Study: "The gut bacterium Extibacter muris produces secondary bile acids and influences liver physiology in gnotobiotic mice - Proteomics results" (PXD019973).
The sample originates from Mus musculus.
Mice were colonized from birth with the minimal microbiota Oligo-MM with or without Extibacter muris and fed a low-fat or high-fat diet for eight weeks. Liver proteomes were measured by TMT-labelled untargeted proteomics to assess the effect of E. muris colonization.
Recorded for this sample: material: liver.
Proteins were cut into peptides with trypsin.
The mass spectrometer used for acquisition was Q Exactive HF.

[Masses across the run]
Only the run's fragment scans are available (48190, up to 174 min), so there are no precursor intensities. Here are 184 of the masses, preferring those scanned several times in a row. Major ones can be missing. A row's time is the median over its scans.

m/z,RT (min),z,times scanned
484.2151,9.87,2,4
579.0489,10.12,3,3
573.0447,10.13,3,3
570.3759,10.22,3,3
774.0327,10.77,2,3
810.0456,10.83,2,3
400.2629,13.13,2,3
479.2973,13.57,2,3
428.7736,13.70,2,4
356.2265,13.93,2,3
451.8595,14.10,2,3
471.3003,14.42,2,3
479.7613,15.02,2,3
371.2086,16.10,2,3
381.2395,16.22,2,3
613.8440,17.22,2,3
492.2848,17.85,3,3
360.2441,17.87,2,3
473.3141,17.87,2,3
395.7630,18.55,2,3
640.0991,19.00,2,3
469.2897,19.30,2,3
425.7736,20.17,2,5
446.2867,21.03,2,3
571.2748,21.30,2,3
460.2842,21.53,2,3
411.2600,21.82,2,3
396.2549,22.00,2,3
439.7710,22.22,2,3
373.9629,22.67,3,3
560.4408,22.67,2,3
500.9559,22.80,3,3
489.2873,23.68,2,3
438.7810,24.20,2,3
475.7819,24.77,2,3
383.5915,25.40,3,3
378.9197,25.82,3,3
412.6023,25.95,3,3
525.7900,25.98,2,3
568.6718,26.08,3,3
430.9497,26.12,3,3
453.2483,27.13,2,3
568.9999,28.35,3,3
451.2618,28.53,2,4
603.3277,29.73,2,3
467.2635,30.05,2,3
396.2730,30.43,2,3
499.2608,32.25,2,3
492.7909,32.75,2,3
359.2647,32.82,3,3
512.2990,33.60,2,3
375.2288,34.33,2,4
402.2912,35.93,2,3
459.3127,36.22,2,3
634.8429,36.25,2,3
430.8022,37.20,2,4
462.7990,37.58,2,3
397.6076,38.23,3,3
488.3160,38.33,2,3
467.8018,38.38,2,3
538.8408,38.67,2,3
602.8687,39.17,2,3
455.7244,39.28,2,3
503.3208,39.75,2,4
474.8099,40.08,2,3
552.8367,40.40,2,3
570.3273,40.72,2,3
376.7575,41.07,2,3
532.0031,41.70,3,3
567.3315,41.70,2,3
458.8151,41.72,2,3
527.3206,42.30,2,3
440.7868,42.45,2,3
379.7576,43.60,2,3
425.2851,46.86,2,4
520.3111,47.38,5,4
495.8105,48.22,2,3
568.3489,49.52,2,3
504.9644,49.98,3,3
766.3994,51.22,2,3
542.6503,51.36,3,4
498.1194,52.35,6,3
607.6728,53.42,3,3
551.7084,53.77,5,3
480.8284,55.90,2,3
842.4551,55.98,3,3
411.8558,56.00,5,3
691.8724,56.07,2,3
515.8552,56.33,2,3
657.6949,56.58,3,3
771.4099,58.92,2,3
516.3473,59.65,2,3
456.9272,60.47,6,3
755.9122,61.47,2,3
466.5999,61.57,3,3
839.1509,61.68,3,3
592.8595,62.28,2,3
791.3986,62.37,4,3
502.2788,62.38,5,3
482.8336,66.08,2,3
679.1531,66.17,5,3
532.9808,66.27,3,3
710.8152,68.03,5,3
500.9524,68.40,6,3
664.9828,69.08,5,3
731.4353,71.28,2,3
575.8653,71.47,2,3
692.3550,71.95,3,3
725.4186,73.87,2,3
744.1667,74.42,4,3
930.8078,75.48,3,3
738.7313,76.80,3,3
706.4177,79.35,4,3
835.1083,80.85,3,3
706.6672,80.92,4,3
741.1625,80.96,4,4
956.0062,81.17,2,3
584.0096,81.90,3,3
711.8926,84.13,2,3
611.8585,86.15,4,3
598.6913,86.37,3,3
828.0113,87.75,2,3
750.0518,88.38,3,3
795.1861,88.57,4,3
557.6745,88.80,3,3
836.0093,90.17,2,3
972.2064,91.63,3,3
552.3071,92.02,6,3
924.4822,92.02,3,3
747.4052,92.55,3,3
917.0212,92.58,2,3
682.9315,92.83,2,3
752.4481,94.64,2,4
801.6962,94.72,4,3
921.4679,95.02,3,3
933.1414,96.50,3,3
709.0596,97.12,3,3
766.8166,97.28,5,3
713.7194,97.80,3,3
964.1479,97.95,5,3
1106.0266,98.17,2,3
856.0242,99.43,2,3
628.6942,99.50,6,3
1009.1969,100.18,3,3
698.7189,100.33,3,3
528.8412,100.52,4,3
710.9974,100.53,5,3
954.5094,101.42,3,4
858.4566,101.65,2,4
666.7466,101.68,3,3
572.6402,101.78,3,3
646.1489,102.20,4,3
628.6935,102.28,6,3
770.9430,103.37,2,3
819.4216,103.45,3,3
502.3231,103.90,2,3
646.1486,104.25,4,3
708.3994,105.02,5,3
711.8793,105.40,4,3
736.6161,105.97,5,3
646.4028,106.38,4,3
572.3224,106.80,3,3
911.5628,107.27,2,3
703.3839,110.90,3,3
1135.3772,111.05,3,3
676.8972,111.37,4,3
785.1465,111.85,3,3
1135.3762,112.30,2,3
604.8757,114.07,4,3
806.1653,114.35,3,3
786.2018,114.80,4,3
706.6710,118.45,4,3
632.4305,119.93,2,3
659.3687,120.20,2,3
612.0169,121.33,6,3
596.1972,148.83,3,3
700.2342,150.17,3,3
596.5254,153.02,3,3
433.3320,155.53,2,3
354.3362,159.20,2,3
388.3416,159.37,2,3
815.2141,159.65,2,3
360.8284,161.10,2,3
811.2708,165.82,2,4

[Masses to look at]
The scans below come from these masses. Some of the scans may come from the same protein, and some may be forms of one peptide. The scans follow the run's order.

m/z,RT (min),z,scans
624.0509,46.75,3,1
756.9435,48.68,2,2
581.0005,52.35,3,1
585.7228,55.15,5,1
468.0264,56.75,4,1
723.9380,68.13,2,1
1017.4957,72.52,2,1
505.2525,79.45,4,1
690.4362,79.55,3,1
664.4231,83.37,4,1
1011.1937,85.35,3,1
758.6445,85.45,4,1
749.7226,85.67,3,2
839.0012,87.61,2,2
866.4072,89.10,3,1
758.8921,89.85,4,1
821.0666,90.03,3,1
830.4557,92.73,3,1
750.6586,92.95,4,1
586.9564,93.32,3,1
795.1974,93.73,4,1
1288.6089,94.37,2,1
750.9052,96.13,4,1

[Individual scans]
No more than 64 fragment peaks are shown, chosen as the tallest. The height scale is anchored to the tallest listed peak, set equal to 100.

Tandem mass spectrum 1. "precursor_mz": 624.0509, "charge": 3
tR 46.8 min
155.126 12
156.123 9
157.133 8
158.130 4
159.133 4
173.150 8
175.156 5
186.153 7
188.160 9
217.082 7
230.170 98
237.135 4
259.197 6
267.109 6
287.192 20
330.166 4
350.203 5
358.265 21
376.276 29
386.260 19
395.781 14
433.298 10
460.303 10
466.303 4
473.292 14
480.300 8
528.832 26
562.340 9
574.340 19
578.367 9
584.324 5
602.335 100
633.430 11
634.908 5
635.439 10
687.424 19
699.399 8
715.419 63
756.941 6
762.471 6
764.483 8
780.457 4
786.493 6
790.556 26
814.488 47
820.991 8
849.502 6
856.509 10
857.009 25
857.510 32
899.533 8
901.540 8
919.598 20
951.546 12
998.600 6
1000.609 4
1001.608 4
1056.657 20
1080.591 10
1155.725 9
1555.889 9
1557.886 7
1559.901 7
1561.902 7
ID: (tmt)-GVSEIVHEGK(tmt)K(tmt), 0.99
Fragment assignments:
  217.082 SE internal
  230.170 tag ion
  237.135 VH internal
  259.197 a1
  267.109 HE internal
  287.192 b1
  330.166 SEI internal
  358.265 a2
  376.276 y1
  386.260 b2
  395.781 y3^2
  460.303 y4^2
  473.292 b3
  528.832 y5^2
  574.340 a4
  578.367 y6^2
  584.324 b4-H2O
  602.335 b4
  634.908 y7^2
  687.424 a5
  715.419 b5
  786.493 a6
  790.556 y3
  814.488 b6
  919.598 y4
  951.546 b7
  1056.657 y5
  1080.591 b8
  1155.725 y6

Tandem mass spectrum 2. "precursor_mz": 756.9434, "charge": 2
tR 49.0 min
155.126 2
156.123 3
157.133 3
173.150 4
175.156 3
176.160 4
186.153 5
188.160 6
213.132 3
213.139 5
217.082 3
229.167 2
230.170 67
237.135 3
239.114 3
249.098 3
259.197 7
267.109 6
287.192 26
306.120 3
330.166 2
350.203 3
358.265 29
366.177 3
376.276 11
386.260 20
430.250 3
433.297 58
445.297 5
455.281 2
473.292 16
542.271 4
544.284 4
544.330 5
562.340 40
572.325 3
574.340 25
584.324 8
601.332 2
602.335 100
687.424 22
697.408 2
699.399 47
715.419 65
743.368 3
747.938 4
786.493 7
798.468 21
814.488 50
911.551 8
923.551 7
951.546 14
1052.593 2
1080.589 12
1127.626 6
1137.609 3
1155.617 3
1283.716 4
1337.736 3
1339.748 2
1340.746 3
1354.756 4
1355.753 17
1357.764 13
Relative to scan 1, the neutral mass is about 357.26 Da lighter. Shared peaks include that scan's b2, b3, b4, b5, b6, b7, b8 and y1. Shifted by that mass: scan 1's y3 to 433.297 (y2 here), y4 to 562.340 (y3 here), y5 to 699.399 (y4 here), y6 to 798.468 (y5 here).
ID: (tmt)-GVSEIVHEGK(tmt), 0.99
Fragment assignments:
  217.082 SE internal
  230.170 tag ion
  237.135 VH internal
  239.114 HE-CO internal
  249.098 HE-H2O internal
  259.197 a1
  267.109 HE internal
  287.192 b1
  330.166 SEI internal
  358.265 a2
  366.177 VHE internal
  376.276 y1
  386.260 b2
  433.297 y2
  445.297 a3
  455.281 b3-H2O
  473.292 b3
  544.330 y3-H2O
  562.340 y3
  574.340 a4
  584.324 b4-H2O
  602.335 b4
  687.424 a5
  697.408 b5-H2O
  699.399 y4
  715.419 b5
  747.938 parent-H2O^2
  786.493 a6
  798.468 y5
  814.488 b6
  911.551 y6
  923.551 a7
  951.546 b7
  1052.593 a8
  1080.589 b8
  1127.626 y8
  1137.609 b9

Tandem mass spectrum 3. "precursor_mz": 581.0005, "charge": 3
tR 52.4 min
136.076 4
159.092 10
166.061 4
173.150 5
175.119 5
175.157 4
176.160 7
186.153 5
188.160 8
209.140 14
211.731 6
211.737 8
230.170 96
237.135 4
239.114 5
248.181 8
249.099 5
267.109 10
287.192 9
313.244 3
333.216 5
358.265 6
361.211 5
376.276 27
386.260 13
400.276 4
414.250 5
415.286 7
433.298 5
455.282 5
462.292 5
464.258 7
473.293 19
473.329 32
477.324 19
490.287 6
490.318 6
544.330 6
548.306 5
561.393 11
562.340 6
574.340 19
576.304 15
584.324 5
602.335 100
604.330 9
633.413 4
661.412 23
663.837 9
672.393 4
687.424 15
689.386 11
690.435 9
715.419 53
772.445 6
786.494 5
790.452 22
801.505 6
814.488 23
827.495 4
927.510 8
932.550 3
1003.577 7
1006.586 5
Relative to scan 1, the neutral mass is about 129.15 Da lighter. Shared peaks include scan 1's b1, b2, b3, b4, b5, b6 and y1. Moved by the same mass, divided by the ion's charge: that scan's y3 to 661.412, y4 to 790.452, y5 to 927.510, y5^2 to 464.258.
ID: (tmt)-GVSEIVHEGK(succ)K(tmt), 0.85
Fragment assignments:
  209.140 VH-CO internal
  230.170 tag ion
  237.135 VH internal
  239.114 HE-CO internal
  249.099 HE-H2O internal
  267.109 HE internal
  287.192 b1
  358.265 a2
  376.276 y1
  386.260 b2
  455.282 b3-H2O
  464.258 y5^2
  473.293 b3
  574.340 a4
  584.324 b4-H2O
  602.335 b4
  661.412 y3
  687.424 a5
  715.419 b5
  772.445 y4-H2O
  786.494 a6
  790.452 y4
  814.488 b6
  927.510 y5

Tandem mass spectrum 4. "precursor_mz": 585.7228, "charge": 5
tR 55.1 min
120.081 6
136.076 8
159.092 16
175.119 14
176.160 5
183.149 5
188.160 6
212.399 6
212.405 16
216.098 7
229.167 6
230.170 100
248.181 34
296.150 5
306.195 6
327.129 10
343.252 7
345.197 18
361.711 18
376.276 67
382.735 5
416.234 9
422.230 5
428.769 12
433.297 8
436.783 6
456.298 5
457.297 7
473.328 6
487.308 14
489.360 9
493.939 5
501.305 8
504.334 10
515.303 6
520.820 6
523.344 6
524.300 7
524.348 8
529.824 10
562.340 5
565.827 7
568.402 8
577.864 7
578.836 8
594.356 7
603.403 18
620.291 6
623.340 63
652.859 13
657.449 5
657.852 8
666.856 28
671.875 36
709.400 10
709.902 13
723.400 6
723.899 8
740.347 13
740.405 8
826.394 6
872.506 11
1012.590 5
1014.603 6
ID: (tmt)-DAVK(tmt)EEDSLHWQRPGDVQK(tmt), 0.99
Fragment assignments:
  159.092 immonium W
  230.170 tag ion
  345.197 b1
  376.276 y1
  416.234 b2
  436.783 b4^2
  487.308 a3
  493.939 y10^3
  501.305 b5^2
  504.334 y2
  515.303 b3
  565.827 b6^2
  578.836 y8^2
  603.403 y3
  623.340 b7^2
  657.852 b8-H2O^2
  666.856 b8^2
  671.875 y9^2
  723.400 b9^2
  723.899 b9^2 13C
  740.405 y10^2
  872.506 y6

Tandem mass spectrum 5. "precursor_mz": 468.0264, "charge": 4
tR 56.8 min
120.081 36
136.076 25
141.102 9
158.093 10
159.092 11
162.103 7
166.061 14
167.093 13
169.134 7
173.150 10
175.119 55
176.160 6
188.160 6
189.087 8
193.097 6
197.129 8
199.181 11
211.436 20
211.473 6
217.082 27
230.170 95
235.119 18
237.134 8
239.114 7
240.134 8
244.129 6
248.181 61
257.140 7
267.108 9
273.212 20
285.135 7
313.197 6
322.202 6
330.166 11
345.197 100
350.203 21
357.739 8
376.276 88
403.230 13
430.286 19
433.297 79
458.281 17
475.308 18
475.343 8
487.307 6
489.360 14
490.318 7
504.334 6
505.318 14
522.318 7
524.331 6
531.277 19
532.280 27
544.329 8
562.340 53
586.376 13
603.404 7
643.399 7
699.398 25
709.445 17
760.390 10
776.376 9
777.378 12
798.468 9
Compared with scan 2, the neutral mass is about 356.20 Da heavier. Shared peaks include scan 2's y1, y2, y3, y4 and y5. Shifted by that mass: scan 2's b1 to 643.399 (b4 here).
ID: DIK(tmt)GVSEIVHEGK(tmt), 0.99
Fragment assignments:
  230.170 tag ion
  244.129 GVS internal
  313.197 b4-H2O^2
  322.202 b4^2
  330.166 SEI internal
  350.203 y4^2
  376.276 y1
  433.297 y2
  544.329 y3-H2O
  562.340 y3
  586.376 b3
  643.399 b4
  699.398 y4
  798.468 y5

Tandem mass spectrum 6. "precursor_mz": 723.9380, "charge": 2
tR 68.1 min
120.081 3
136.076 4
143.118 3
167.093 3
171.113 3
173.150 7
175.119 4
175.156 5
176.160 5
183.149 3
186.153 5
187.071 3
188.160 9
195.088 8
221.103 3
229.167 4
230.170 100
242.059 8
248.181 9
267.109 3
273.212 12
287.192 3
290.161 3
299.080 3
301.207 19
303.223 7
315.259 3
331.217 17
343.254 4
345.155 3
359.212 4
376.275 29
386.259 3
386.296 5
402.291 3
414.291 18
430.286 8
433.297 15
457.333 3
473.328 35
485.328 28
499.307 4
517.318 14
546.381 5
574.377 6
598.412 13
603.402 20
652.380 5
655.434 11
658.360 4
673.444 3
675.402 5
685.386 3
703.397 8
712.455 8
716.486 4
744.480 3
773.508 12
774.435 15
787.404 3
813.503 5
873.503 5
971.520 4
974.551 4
ID: (tmt)-TVSWAVTPK(tmt), 0.99
Fragment assignments:
  230.170 tag ion
  303.223 a1
  331.217 b1
  345.155 SWA internal
  376.275 y1
  402.291 a2
  430.286 b2
  473.328 y2
  499.307 b3-H2O
  517.318 b3
  574.377 y3
  655.434 y4-H2O
  673.444 y4
  675.402 a4
  685.386 b4-H2O
  703.397 b4
  744.480 y5
  774.435 b5
  873.503 b6
  974.551 b7
Looks chimeric with: (tmt)-ALALGGTC(cam)TGEHGIGLGK(tmt), 3+, precursor 724.07. Ions: b2 414.291, y2 433.297, b3 485.328, y3 546.381, b4 598.412, y4 603.402, b6 712.455, y5 716.486, y6 773.508, b7 813.503

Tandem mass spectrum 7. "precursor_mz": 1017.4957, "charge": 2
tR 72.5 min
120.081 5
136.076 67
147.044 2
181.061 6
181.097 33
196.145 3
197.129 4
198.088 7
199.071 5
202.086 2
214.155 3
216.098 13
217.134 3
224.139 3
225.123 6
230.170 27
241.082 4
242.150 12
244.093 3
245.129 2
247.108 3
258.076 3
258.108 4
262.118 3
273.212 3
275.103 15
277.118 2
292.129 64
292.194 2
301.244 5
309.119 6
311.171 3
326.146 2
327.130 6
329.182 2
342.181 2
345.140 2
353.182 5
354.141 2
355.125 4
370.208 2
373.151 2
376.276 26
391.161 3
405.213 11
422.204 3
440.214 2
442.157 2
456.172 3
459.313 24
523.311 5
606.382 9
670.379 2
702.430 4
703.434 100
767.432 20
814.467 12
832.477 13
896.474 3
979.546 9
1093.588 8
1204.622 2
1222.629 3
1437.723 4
ID: YQLQSQENFEPFM(ox)K(tmt), 0.99
Fragment assignments:
  120.081 immonium F
  136.076 immonium Y
  230.170 tag ion
  275.103 b2-NH3
  292.129 b2
  311.171 LQS-H2O internal
  327.130 SQE-H2O internal
  329.182 LQS internal
  345.140 SQE internal
  370.208 QLQ internal
  373.151 ENF-H2O internal
  376.276 y1
  391.161 ENF internal
  405.213 b3
  459.313 y2-CH4SO
  523.311 y2
  606.382 y3-CH4SO
  670.379 y3
  703.434 y4-CH4SO
  767.432 y4
  832.477 y5-CH4SO
  896.474 y5
  979.546 y6-CH4SO
  1093.588 y7-CH4SO
  1222.629 y8-CH4SO
  1437.723 y10-CH4SO

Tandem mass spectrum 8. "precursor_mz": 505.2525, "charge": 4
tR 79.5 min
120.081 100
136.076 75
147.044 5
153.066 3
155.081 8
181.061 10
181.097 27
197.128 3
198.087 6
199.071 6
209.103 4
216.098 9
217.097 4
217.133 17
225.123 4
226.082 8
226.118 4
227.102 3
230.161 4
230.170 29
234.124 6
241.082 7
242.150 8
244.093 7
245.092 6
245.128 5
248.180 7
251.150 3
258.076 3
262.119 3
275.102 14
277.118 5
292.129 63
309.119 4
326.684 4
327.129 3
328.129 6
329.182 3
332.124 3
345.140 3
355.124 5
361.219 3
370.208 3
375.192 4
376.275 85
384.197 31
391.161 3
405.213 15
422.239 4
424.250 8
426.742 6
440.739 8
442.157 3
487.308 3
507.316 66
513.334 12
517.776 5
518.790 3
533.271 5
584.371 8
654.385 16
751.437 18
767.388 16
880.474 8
Compared with scan 7, this peptide measures about 16.00 Da lighter. Shared peaks include scan 7's b2, b3 and y1. Moved by the same mass: that scan's y2 to 507.316, y3 to 654.385, y4 to 751.437, y5 to 880.474.
ID: YQLQSQENFEPFMK(tmt), 0.99
Fragment assignments:
  120.081 immonium F
  136.076 immonium Y
  198.087 QS-H2O internal
  216.098 QS internal
  217.133 PF-CO internal
  226.082 EN-H2O internal
  227.102 EP internal
  230.170 tag ion
  234.124 NF-CO internal
  242.150 QL internal
  244.093 EN internal
  245.128 PF internal
  262.119 NF internal
  275.102 b2-NH3
  277.118 FE internal
  292.129 b2
  327.129 SQE-H2O internal
  329.182 LQS internal
  345.140 SQE internal
  370.208 QLQ internal
  376.275 y1
  391.161 ENF internal
  405.213 b3
  440.739 y5^2
  507.316 y2
  533.271 b4
  654.385 y3
  751.437 y4
  880.474 y5

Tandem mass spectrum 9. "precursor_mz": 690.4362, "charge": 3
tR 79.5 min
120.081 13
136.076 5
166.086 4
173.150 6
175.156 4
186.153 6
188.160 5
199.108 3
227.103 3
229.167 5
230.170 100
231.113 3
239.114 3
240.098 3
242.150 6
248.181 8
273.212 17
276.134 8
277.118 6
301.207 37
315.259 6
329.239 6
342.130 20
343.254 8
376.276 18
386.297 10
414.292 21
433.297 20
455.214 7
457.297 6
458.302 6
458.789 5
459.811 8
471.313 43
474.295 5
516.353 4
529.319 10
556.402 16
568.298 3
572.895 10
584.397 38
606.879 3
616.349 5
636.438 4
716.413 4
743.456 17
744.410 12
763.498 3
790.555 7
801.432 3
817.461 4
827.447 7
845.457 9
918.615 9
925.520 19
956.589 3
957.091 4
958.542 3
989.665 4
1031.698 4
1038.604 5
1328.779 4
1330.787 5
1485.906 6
ID: (tmt)-AIGLPEDLIQK(tmt)GK(tmt), 0.99
Fragment assignments:
  199.108 PE-CO internal
  227.103 PE internal
  230.170 tag ion
  242.150 IQ internal
  273.212 a1
  301.207 b1
  342.130 PED internal
  376.276 y1
  386.297 a2
  414.292 b2
  433.297 y2
  455.214 LPED internal
  459.811 y4^2
  471.313 b3
  516.353 y5^2
  556.402 a4
  568.298 PEDLI internal
  572.895 y6^2
  584.397 b4
  743.456 y9^2
  790.555 y3
  918.615 y4
  925.520 b7
  1031.698 y5
  1038.604 b8
  1485.906 y9

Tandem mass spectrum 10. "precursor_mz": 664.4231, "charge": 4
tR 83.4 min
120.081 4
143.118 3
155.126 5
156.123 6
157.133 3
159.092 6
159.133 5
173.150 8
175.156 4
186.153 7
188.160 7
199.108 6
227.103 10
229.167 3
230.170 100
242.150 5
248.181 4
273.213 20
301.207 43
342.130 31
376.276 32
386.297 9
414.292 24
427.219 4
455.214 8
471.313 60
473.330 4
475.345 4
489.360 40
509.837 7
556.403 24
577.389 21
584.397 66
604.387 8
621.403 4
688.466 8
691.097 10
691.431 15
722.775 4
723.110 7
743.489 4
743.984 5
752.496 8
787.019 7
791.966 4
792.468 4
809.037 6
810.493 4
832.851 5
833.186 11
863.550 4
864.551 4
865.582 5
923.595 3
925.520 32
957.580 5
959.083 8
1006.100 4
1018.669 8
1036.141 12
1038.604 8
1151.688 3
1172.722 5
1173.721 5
Compared with scan 9, the neutral mass is about 585.38 Da heavier. Recurring here: that scan's b1, b2, b3, b4, b7, b8 and y1. Moved by the same mass, divided by the ion's charge: scan 9's y2 to 1018.669 (y5 here), y4^2 to 752.496 (y7^2 here), y5^2 to 809.037 (y8^2 here), y6^2 to 865.582 (y9^2 here), y9^2 to 1036.141 (y12^2 here).
ID: (tmt)-AIGLPEDLIQK(tmt)GK(tmt)DIK(tmt), 0.99
Fragment assignments:
  199.108 PE-CO internal
  227.103 PE internal
  230.170 tag ion
  242.150 IQ internal
  273.213 a1
  301.207 b1
  342.130 PED internal
  376.276 y1
  386.297 a2
  414.292 b2
  455.214 LPED internal
  471.313 b3
  489.360 y2
  509.837 y5^2
  556.403 a4
  577.389 y9^3
  584.397 b4
  604.387 y3
  688.466 y6^2
  691.097 y12^3
  691.431 y12^3 13C
  722.775 b14^3
  723.110 b14^3 13C
  743.489 y7-H2O^2
  743.984 y7-NH3^2
  752.496 y7^2
  809.037 y8^2
  810.493 b6
  865.582 y9^2
  925.520 b7
  1018.669 y5
  1036.141 y12^2
  1038.604 b8
  1151.688 b9

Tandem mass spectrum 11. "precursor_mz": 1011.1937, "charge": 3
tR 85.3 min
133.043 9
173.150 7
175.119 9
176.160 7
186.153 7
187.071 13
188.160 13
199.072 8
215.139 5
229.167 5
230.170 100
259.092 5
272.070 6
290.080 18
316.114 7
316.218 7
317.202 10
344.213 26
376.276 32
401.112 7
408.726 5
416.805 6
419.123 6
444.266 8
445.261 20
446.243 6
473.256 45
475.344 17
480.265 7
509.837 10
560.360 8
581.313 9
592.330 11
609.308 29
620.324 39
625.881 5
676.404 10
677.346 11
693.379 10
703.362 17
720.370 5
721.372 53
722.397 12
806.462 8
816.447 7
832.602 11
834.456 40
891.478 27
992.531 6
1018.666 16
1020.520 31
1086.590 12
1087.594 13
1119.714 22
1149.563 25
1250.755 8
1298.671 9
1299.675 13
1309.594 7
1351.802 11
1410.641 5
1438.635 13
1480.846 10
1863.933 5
ID: (tmt)-NEFTLGEEC(cam)ELETMTGEK(tmt)VK(tmt), 0.99
Fragment assignments:
  133.043 immonium C(cam)
  187.071 GE internal
  215.139 TL internal
  230.170 tag ion
  259.092 EE internal
  272.070 EC(cam)-H2O internal
  290.080 EC(cam) internal
  316.114 GEE internal
  316.218 a1
  344.213 b1
  376.276 y1
  401.112 EEC(cam)-H2O internal
  416.805 y3^2
  419.123 EEC(cam) internal
  445.261 a2
  473.256 b2
  475.344 y2
  509.837 y5^2
  560.360 y6^2
  592.330 a3
  620.324 b3
  625.881 y7^2
  676.404 y8^2
  693.379 a4
  703.362 b4-H2O
  721.372 b4
  806.462 a5
  816.447 b5-H2O
  832.602 y3
  834.456 b5
  891.478 b6
  992.531 a7
  1018.666 y5
  1020.520 b7
  1119.714 y6
  1149.563 b8
  1250.755 y7
  1309.594 b9
  1351.802 y8
  1410.641 a10
  1438.635 b10
  1480.846 y9

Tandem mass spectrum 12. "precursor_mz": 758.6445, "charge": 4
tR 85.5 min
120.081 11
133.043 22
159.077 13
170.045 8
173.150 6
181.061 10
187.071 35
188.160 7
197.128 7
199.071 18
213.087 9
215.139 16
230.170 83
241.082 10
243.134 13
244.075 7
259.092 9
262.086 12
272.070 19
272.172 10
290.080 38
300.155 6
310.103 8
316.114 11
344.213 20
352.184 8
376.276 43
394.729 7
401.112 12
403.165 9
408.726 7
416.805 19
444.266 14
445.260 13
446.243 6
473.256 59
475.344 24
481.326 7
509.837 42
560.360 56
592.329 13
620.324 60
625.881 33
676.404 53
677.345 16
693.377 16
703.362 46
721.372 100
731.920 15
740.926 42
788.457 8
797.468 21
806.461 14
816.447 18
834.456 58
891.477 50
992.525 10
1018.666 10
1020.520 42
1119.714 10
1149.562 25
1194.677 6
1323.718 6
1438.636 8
Same neutral mass as scan 11, in a different charge state and at about the same time. Recurring here: scan 11's y2, y3^2, y5, y5^2, y6, y6^2, y7^2 and y8^2.
ID: (tmt)-NEFTLGEEC(cam)ELETMTGEK(tmt)VK(tmt), 0.99
Fragment assignments:
  120.081 immonium F
  133.043 immonium C(cam)
  159.077 TG internal
  187.071 GE internal
  197.128 TL-H2O internal
  215.139 TL internal
  230.170 tag ion
  241.082 EE-H2O internal
  243.134 EL internal
  259.092 EE internal
  262.086 EC(cam)-CO internal
  272.070 EC(cam)-H2O internal
  290.080 EC(cam) internal
  300.155 LGE internal
  316.114 GEE internal
  344.213 b1
  376.276 y1
  403.165 C(cam)EL internal
  416.805 y3^2
  445.260 a2
  473.256 b2
  475.344 y2
  481.326 y4^2
  509.837 y5^2
  560.360 y6^2
  592.329 a3
  620.324 b3
  625.881 y7^2
  676.404 y8^2
  693.377 a4
  703.362 b4-H2O
  721.372 b4
  731.920 y9-H2O^2
  740.926 y9^2
  788.457 y10-H2O^2
  797.468 y10^2
  806.461 a5
  816.447 b5-H2O
  834.456 b5
  891.477 b6
  992.525 a7
  1018.666 y5
  1020.520 b7
  1119.714 y6
  1149.562 b8
  1438.636 b10

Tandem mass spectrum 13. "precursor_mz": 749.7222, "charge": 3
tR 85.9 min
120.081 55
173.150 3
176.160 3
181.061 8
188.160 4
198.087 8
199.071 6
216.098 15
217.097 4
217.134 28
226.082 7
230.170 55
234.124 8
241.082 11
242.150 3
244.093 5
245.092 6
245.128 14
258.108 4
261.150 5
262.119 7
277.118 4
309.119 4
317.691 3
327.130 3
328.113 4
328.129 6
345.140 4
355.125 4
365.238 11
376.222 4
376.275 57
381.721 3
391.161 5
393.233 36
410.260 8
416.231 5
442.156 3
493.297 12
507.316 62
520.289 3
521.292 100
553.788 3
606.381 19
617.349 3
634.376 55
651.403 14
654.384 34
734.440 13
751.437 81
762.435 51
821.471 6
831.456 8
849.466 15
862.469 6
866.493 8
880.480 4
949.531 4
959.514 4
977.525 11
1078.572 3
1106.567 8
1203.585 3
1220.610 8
Compared with scan 8, the neutral mass is about 229.16 Da heavier. Recurring here: that scan's y1, y2, y3, y4 and y5. Shifted by that mass: that scan's b2 to 521.292, b3 to 634.376, b4 to 762.435.
ID: (tmt)-YQLQSQENFEPFMK(tmt), 0.99
Fragment assignments:
  120.081 immonium F
  198.087 QS-H2O internal
  216.098 QS internal
  217.134 PF-CO internal
  226.082 EN-H2O internal
  230.170 tag ion
  234.124 NF-CO internal
  242.150 QL internal
  244.093 EN internal
  245.128 PF internal
  258.108 QE internal
  262.119 NF internal
  277.118 FE internal
  327.130 SQE-H2O internal
  345.140 SQE internal
  365.238 a1
  376.222 y4^2
  376.275 y1
  391.161 ENF internal
  393.233 b1
  493.297 a2
  507.316 y2
  521.292 b2
  606.381 a3
  617.349 b3-NH3
  634.376 b3
  654.384 y3
  734.440 a4
  751.437 y4
  762.435 b4
  821.471 a5
  831.456 b5-H2O
  849.466 b5
  862.469 y5-H2O
  880.480 y5
  949.531 a6
  959.514 b6-H2O
  977.525 b6
  1078.572 a7
  1106.567 b7
  1203.585 b8-NH3
  1220.610 b8

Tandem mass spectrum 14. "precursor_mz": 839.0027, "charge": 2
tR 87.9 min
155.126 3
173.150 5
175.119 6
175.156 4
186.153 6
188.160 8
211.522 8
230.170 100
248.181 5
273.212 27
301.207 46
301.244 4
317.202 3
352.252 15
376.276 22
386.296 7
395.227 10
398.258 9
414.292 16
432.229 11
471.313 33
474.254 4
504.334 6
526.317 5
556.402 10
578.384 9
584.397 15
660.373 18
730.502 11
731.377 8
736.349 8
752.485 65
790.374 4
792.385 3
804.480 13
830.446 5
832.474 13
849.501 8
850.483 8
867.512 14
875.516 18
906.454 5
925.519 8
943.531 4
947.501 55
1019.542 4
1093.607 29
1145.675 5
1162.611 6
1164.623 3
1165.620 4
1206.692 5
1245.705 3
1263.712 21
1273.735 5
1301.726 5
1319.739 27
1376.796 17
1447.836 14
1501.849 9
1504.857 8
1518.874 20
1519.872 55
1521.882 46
Relative to scan 9, the neutral mass is about 392.30 Da lighter. Shared peaks include that scan's b1, b2, b3, b4 and y1. Moved by the same mass: scan 9's y9 to 1093.607 (y7 here).
ID: (tmt)-AIGLPEDLIQK(tmt) and a sodium ion in place of a proton (+21.982 Da), position not fixed by the fragments, 0.90
Fragment assignments:
  230.170 tag ion
  273.212 a1
  301.207 b1
  376.276 y1
  386.296 a2
  414.292 b2
  471.313 b3
  504.334 y2
  556.402 a4
  584.397 b4
  730.502 y4
  849.501 y5-H2O
  850.483 y5-NH3
  867.512 y5
  947.501 b7
  1093.607 y7
  1206.692 y8
  1245.705 y9-H2O
  1263.712 y9
  1273.735 a10
  1301.726 b10
  1376.796 y10

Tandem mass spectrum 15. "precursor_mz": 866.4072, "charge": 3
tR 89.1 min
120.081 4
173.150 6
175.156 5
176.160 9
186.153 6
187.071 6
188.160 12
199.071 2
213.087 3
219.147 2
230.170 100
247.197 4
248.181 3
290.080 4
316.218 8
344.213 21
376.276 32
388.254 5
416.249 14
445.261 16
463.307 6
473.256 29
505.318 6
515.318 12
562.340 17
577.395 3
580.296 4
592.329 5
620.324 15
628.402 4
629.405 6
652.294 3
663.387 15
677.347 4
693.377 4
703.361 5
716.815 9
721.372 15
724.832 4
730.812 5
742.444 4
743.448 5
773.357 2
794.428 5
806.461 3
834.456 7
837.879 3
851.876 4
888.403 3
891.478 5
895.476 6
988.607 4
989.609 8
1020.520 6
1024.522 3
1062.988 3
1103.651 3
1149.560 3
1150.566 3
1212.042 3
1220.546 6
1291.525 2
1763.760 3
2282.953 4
Relative to scan 12, this peptide measures about 434.35 Da lighter. Shared peaks include that scan's b2, b3, b4, b5, b6, b7, b8 and y1.
ID: (tmt)-NEFTLGEEC(cam)ELETMTGEK(tmt) + a sodium ion in place of a proton (+21.982 Da) (site open), 0.90
Fragment assignments:
  120.081 immonium F
  187.071 GE internal
  230.170 tag ion
  290.080 EC(cam) internal
  316.218 a1
  344.213 b1
  376.276 y1
  445.261 a2
  473.256 b2
  505.318 y2
  562.340 y3
  592.329 a3
  620.324 b3
  663.387 y4
  693.377 a4
  703.361 b4-H2O
  721.372 b4
  724.832 y10^2
  794.428 y5
  806.461 a5
  834.456 b5
  891.478 b6
  895.476 y6
  1020.520 b7
  1024.522 y7
  1062.988 y16^2
  1149.560 b8
  1150.566 b8 13C
  1763.760 y13

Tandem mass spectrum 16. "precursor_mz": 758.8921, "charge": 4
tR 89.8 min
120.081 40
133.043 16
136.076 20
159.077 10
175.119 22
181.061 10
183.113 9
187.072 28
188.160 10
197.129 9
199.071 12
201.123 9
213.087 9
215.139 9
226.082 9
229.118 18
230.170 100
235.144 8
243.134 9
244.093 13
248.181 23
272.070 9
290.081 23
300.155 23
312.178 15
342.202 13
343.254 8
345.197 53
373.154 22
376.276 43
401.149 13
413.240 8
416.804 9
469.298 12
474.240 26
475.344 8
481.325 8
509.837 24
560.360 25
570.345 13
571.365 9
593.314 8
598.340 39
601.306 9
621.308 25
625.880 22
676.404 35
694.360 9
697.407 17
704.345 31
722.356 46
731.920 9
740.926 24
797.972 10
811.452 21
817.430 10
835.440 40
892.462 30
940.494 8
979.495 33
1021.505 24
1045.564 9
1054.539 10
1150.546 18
Compared with scan 11, this peptide measures about 0.98 Da heavier. Shared peaks include scan 11's y1, y2, y3^2, y5^2, y6^2, y7^2 and y8^2. Shifted by that mass: that scan's b1 to 345.197, b2 to 474.240, b3 to 621.308, b4 to 722.356, b5 to 835.440.
ID: (tmt)-N(deam)EFTLGEEC(cam)ELETMTGEK(tmt)VK(tmt), 0.99
Fragment assignments:
  120.081 immonium F
  133.043 immonium C(cam)
  159.077 TG internal
  187.072 GE internal
  197.129 TL-H2O internal
  215.139 TL internal
  230.170 tag ion
  243.134 EL internal
  272.070 EC(cam)-H2O internal
  290.081 EC(cam) internal
  300.155 LGE internal
  345.197 b1
  376.276 y1
  416.804 y3^2
  474.240 b2
  475.344 y2
  481.325 y4^2
  509.837 y5^2
  560.360 y6^2
  593.314 a3
  621.308 b3
  625.880 y7^2
  676.404 y8^2
  694.360 a4
  704.345 b4-H2O
  722.356 b4
  731.920 y9-H2O^2
  740.926 y9^2
  817.430 b5-H2O
  835.440 b5
  892.462 b6
  1021.505 b7
  1150.546 b8

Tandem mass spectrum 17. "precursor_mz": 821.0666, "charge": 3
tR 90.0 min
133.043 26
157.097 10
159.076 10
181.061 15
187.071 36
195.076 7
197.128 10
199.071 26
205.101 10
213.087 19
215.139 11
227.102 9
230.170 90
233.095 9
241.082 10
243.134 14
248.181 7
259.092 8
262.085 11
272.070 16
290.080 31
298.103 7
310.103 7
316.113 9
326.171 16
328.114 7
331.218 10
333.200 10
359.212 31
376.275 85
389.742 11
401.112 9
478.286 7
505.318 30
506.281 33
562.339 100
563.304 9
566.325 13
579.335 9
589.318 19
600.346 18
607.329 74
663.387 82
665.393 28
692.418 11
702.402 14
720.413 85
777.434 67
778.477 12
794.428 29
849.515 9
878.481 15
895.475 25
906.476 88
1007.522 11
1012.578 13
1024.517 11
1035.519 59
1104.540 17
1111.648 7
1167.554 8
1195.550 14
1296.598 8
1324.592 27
Compared with scan 15, the neutral mass is about 136.02 Da lighter. Recurring here: scan 15's y1, y2, y3, y4, y5, y6 and y7.
ID: (tmt)-EFTLGEEC(cam)ELETMTGEK(tmt), 0.99
Fragment assignments:
  133.043 immonium C(cam)
  159.076 TG internal
  187.071 GE internal
  197.128 TL-H2O internal
  205.101 TM-CO internal
  215.139 TL internal
  230.170 tag ion
  233.095 TM internal
  241.082 EE-H2O internal
  243.134 EL internal
  259.092 EE internal
  262.085 EC(cam)-CO internal
  272.070 EC(cam)-H2O internal
  290.080 EC(cam) internal
  298.103 GEE-H2O internal
  316.113 GEE internal
  331.218 a1
  359.212 b1
  376.275 y1
  478.286 a2
  505.318 y2
  506.281 b2
  562.339 y3
  579.335 a3
  589.318 b3-H2O
  607.329 b3
  663.387 y4
  692.418 a4
  702.402 b4-H2O
  720.413 b4
  777.434 b5
  794.428 y5
  878.481 a6
  895.475 y6
  906.476 b6
  1007.522 a7
  1024.517 y7
  1035.519 b7
  1167.554 a8
  1195.550 b8
  1296.598 a9
  1324.592 b9

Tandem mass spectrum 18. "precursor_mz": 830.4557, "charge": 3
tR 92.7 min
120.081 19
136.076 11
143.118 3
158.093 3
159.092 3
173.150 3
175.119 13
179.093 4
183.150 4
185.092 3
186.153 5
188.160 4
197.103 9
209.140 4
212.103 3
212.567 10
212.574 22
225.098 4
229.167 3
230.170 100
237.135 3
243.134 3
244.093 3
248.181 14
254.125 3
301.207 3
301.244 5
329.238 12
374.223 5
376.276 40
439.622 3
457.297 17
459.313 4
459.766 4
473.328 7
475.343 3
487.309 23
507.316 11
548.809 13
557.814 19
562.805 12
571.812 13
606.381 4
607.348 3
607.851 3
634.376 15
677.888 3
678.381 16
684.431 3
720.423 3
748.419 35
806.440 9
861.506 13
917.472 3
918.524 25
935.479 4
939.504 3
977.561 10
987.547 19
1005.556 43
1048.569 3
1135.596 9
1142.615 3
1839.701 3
ID: (tmt)-GSIFNLGSHVLSLEQGNMK(tmt), 0.99
Fragment assignments:
  120.081 immonium F
  197.103 SH-CO internal
  209.140 HV-CO internal
  225.098 SH internal
  230.170 tag ion
  237.135 HV internal
  243.134 LE internal
  374.223 b2
  376.276 y1
  459.313 a3
  487.309 b3
  507.316 y2
  562.805 b9-H2O^2
  571.812 b9^2
  606.381 a4
  634.376 b4
  677.888 b11^2
  678.381 y4
  720.423 a5
  748.419 b5
  806.440 y5
  861.506 b6
  917.472 y6-H2O
  918.524 b7
  935.479 y6
  977.561 a8
  987.547 b8-H2O
  1005.556 b8
  1048.569 y7
  1135.596 y8
  1142.615 b9

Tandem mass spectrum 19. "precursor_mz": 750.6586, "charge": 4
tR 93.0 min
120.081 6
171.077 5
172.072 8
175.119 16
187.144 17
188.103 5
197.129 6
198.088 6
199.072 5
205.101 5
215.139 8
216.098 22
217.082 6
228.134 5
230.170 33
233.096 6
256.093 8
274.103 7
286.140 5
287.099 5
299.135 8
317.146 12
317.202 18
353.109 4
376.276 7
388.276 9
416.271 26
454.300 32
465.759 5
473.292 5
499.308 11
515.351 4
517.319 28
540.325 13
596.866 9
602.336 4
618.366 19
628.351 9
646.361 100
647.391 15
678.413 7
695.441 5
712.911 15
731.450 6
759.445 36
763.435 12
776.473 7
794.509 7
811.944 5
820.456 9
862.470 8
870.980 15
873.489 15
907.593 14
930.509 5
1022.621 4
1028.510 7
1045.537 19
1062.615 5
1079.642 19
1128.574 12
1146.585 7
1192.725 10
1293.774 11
ID: (tmt)-SVTELNGDTITNTMTLGDIVYK(tmt)R, 0.99
Fragment assignments:
  172.072 NG internal
  175.119 y1
  187.144 TI-CO internal
  188.103 TN-CO internal
  197.129 TI-H2O internal
  198.088 TN-H2O internal
  199.072 DT-H2O internal
  205.101 TM-CO internal
  215.139 TI internal
  216.098 TN internal
  217.082 DT internal
  228.134 LN internal
  230.170 tag ion
  233.096 TM internal
  256.093 GDT-H2O internal
  274.103 GDT internal
  286.140 LGD internal
  287.099 NGD internal
  299.135 TNT-H2O internal
  317.146 TNT internal
  317.202 b1
  388.276 a2
  416.271 b2
  454.300 y5^2
  499.308 b3-H2O
  515.351 y2-NH3
  517.319 b3
  540.325 y7^2
  596.866 y8^2
  618.366 a4
  628.351 b4-H2O
  646.361 b4
  647.391 y9^2
  678.413 y3-NH3
  695.441 y3
  712.911 y10^2
  731.450 a5
  759.445 b5
  763.435 y11^2
  794.509 y4
  811.944 y12-NH3^2
  820.456 y12^2
  862.470 y13-NH3^2
  870.980 y13^2
  873.489 b6
  907.593 y5
  930.509 b7
  1022.621 y6
  1028.510 b8-NH3
  1045.537 b8
  1062.615 y7-NH3
  1079.642 y7
  1128.574 b9-H2O
  1146.585 b9
  1192.725 y8
  1293.774 y9

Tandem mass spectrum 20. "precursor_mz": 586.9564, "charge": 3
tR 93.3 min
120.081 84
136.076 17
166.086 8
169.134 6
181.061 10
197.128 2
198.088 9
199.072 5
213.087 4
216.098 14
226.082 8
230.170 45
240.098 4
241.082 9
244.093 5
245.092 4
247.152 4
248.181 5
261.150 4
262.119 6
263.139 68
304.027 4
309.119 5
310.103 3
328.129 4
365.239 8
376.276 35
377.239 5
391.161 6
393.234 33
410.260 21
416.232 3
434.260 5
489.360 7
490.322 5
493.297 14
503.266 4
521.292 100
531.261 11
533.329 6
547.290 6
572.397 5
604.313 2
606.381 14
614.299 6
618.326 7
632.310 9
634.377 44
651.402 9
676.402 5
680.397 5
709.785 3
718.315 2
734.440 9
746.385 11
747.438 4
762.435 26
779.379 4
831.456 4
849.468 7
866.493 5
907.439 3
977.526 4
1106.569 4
Against scan 13, this peptide measures about 488.30 Da lighter. Recurring here: scan 13's b1, b2, b3, b4, b5, b6 and b7. Shifted by that mass: that scan's y3 to 166.086 (y1 here), y4 to 263.139 (y2 here).
ID: (tmt)-YQLQSQENFEPF, 0.99
Fragment assignments:
  120.081 immonium F
  136.076 immonium Y
  166.086 y1
  198.088 QS-H2O internal
  216.098 QS internal
  226.082 EN-H2O internal
  230.170 tag ion
  244.093 EN internal
  262.119 NF internal
  263.139 y2
  365.239 a1
  391.161 ENF internal
  393.234 b1
  493.297 a2
  521.292 b2
  606.381 a3
  634.377 b3
  734.440 a4
  762.435 b4
  831.456 b5-H2O
  849.468 b5
  977.526 b6
  1106.569 b7

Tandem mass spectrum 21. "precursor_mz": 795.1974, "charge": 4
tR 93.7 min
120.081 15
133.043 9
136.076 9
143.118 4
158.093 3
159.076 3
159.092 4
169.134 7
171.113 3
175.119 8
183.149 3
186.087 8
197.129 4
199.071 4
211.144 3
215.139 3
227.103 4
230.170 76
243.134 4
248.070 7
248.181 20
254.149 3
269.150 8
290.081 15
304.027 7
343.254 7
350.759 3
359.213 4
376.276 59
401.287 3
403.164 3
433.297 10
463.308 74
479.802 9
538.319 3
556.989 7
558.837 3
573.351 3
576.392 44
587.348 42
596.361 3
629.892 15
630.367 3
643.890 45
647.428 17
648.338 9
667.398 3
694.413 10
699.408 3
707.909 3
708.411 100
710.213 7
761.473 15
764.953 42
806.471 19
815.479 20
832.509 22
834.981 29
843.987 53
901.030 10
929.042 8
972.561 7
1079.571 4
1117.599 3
ID: (tmt)-IK(tmt)EEGTGIELTGIGSC(cam)EIANALSK(tmt), 0.99
Fragment assignments:
  133.043 immonium C(cam)
  143.118 GI-CO internal
  158.093 AN-CO internal
  159.076 GT internal
  171.113 GI internal
  186.087 AN internal
  197.129 LT-H2O internal
  215.139 LT internal
  230.170 tag ion
  243.134 IE internal
  248.070 SC(cam) internal
  290.081 C(cam)E internal
  343.254 b1
  350.759 b2^2
  376.276 y1
  403.164 C(cam)EI internal
  463.308 y2
  479.802 b4^2
  558.837 b6^2
  576.392 y3
  587.348 b7^2
  643.890 b8^2
  647.428 y4
  699.408 b9-H2O^2
  708.411 b9^2
  761.473 y5
  764.953 b10^2
  806.471 b11-H2O^2
  815.479 b11^2
  832.509 y6
  834.981 b12-H2O^2
  843.987 b12^2
  929.042 b14^2
  972.561 b15^2

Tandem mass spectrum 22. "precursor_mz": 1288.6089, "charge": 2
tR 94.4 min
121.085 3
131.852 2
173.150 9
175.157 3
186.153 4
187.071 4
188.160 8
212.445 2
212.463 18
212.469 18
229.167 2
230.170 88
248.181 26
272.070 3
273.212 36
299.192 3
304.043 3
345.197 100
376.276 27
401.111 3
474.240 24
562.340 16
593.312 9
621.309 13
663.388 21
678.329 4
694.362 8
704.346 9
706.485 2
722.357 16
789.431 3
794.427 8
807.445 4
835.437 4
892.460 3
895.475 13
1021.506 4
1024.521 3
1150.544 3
Compared with scan 16, this peptide measures about 456.34 Da lighter. Recurring here: that scan's b2, b3, b4, b5, b6, b7, b8 and y1.
ID: (tmt)-N(deam)EFTLGEEC(cam)ELETMTGEK(tmt), 0.99
Fragment assignments:
  187.071 GE internal
  230.170 tag ion
  345.197 b1
  376.276 y1
  474.240 b2
  562.340 y3
  593.312 a3
  621.309 b3
  663.388 y4
  694.362 a4
  704.346 b4-H2O
  722.357 b4
  794.427 y5
  807.445 a5
  835.437 b5
  892.460 b6
  895.475 y6
  1021.506 b7
  1024.521 y7
  1150.544 b8

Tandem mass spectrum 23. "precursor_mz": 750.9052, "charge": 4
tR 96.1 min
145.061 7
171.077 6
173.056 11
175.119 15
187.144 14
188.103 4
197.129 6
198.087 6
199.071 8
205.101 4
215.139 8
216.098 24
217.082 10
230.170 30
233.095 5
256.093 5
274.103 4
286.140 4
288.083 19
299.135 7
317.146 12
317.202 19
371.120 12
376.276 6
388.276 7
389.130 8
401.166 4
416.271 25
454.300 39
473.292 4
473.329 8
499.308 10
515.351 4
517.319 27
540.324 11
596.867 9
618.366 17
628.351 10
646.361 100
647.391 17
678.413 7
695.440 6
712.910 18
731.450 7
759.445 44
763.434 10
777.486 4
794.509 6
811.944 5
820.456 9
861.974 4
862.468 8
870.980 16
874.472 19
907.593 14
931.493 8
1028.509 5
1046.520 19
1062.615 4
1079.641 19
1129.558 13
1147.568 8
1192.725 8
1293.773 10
Against scan 19, this peptide measures about 0.99 Da heavier. Recurring here: scan 19's y8, y8^2, y9, y9^2, y10^2, y11^2, y12^2 and y13^2. Moved by the same mass: scan 19's b6 to 874.472, b7 to 931.493, b8 to 1046.520, b9 to 1147.568.
ID: (tmt)-SVTELN(deam)GDTITNTMTLGDIVYK(tmt)R, 0.99
Fragment assignments:
  145.061 N(deam)G-CO internal
  173.056 N(deam)G internal
  175.119 y1
  187.144 TI-CO internal
  188.103 TN-CO internal
  197.129 TI-H2O internal
  198.087 TN-H2O internal
  199.071 DT-H2O internal
  205.101 TM-CO internal
  215.139 TI internal
  216.098 TN internal
  217.082 DT internal
  230.170 tag ion
  233.095 TM internal
  256.093 GDT-H2O internal
  274.103 GDT internal
  286.140 LN(deam)G internal
  288.083 N(deam)GD internal
  299.135 TNT-H2O internal
  317.146 TNT internal
  317.202 b1
  388.276 a2
  389.130 N(deam)GDT internal
  401.166 LN(deam)GD internal
  416.271 b2
  454.300 y5^2
  499.308 b3-H2O
  515.351 y2-NH3
  517.319 b3
  540.324 y7^2
  596.867 y8^2
  618.366 a4
  628.351 b4-H2O
  646.361 b4
  647.391 y9^2
  678.413 y3-NH3
  695.440 y3
  712.910 y10^2
  731.450 a5
  759.445 b5
  763.434 y11^2
  777.486 y4-NH3
  794.509 y4
  811.944 y12-NH3^2
  820.456 y12^2
  861.974 y13-H2O^2
  862.468 y13-NH3^2
  870.980 y13^2
  874.472 b6
  907.593 y5
  931.493 b7
  1028.509 b8-H2O
  1046.520 b8
  1062.615 y7-NH3
  1079.641 y7
  1129.558 b9-H2O
  1147.568 b9
  1192.725 y8
  1293.773 y9

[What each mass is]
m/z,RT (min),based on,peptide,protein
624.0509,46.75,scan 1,(tmt)-GVSEIVHEGK(tmt)K(tmt),Fabp1
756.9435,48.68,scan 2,(tmt)-GVSEIVHEGK(tmt),Fabp1
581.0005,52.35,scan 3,(tmt)-GVSEIVHEGK(succ)K(tmt),Fabp1
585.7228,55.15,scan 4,(tmt)-DAVK(tmt)EEDSLHWQRPGDVQK(tmt),Pzp
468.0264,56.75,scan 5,DIK(tmt)GVSEIVHEGK(tmt),Fabp1
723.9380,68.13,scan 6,(tmt)-TVSWAVTPK(tmt),Pzp
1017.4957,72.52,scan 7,YQLQSQENFEPFM(ox)K(tmt),Fabp1
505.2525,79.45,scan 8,YQLQSQENFEPFMK(tmt),Fabp1
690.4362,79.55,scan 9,(tmt)-AIGLPEDLIQK(tmt)GK(tmt),Fabp1
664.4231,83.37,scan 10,(tmt)-AIGLPEDLIQK(tmt)GK(tmt)DIK(tmt),Fabp1
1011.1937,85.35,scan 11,(tmt)-NEFTLGEEC(cam)ELETMTGEK(tmt)VK(tmt),Fabp1
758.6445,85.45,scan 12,(tmt)-NEFTLGEEC(cam)ELETMTGEK(tmt)VK(tmt),Fabp1
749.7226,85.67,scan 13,(tmt)-YQLQSQENFEPFMK(tmt),Fabp1
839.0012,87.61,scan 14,(tmt)-AIGLPEDLIQK(tmt) with a sodium ion in place of a proton (+21.982 Da) (unlocalised),Fabp1
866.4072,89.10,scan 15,(tmt)-NEFTLGEEC(cam)ELETMTGEK(tmt) + a sodium ion in place of a proton (+21.982 Da) (site open),Fabp1
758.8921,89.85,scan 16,(tmt)-N(deam)EFTLGEEC(cam)ELETMTGEK(tmt)VK(tmt),Fabp1
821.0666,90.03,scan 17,(tmt)-EFTLGEEC(cam)ELETMTGEK(tmt),Fabp1
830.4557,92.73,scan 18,(tmt)-GSIFNLGSHVLSLEQGNMK(tmt),Pzp
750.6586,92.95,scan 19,(tmt)-SVTELNGDTITNTMTLGDIVYK(tmt)R,Fabp1
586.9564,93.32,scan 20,(tmt)-YQLQSQENFEPF,Fabp1
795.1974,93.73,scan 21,(tmt)-IK(tmt)EEGTGIELTGIGSC(cam)EIANALSK(tmt),Pzp
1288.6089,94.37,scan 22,(tmt)-N(deam)EFTLGEEC(cam)ELETMTGEK(tmt),Fabp1
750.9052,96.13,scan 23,(tmt)-SVTELN(deam)GDTITNTMTLGDIVYK(tmt)R,Fabp1

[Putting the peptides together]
- Scans 1, 2, 3, 5, 7, 8, 9, 10, 11, 12, 13, 14, 15, 16, 17, 19, 20, 22 and 23: 12 peptides of Fatty acid-binding protein, liver (Fabp1, P12710). These scans cover residues 7-47, 61-80 and 100-122 of its 127 residues.
- Scans 4, 6, 18 and 21: 4 peptides of Pregnancy zone protein (Pzp, Q61838). These scans cover residues 325-348, 502-520, 867-875 and 1185-1203 of its 1495 residues.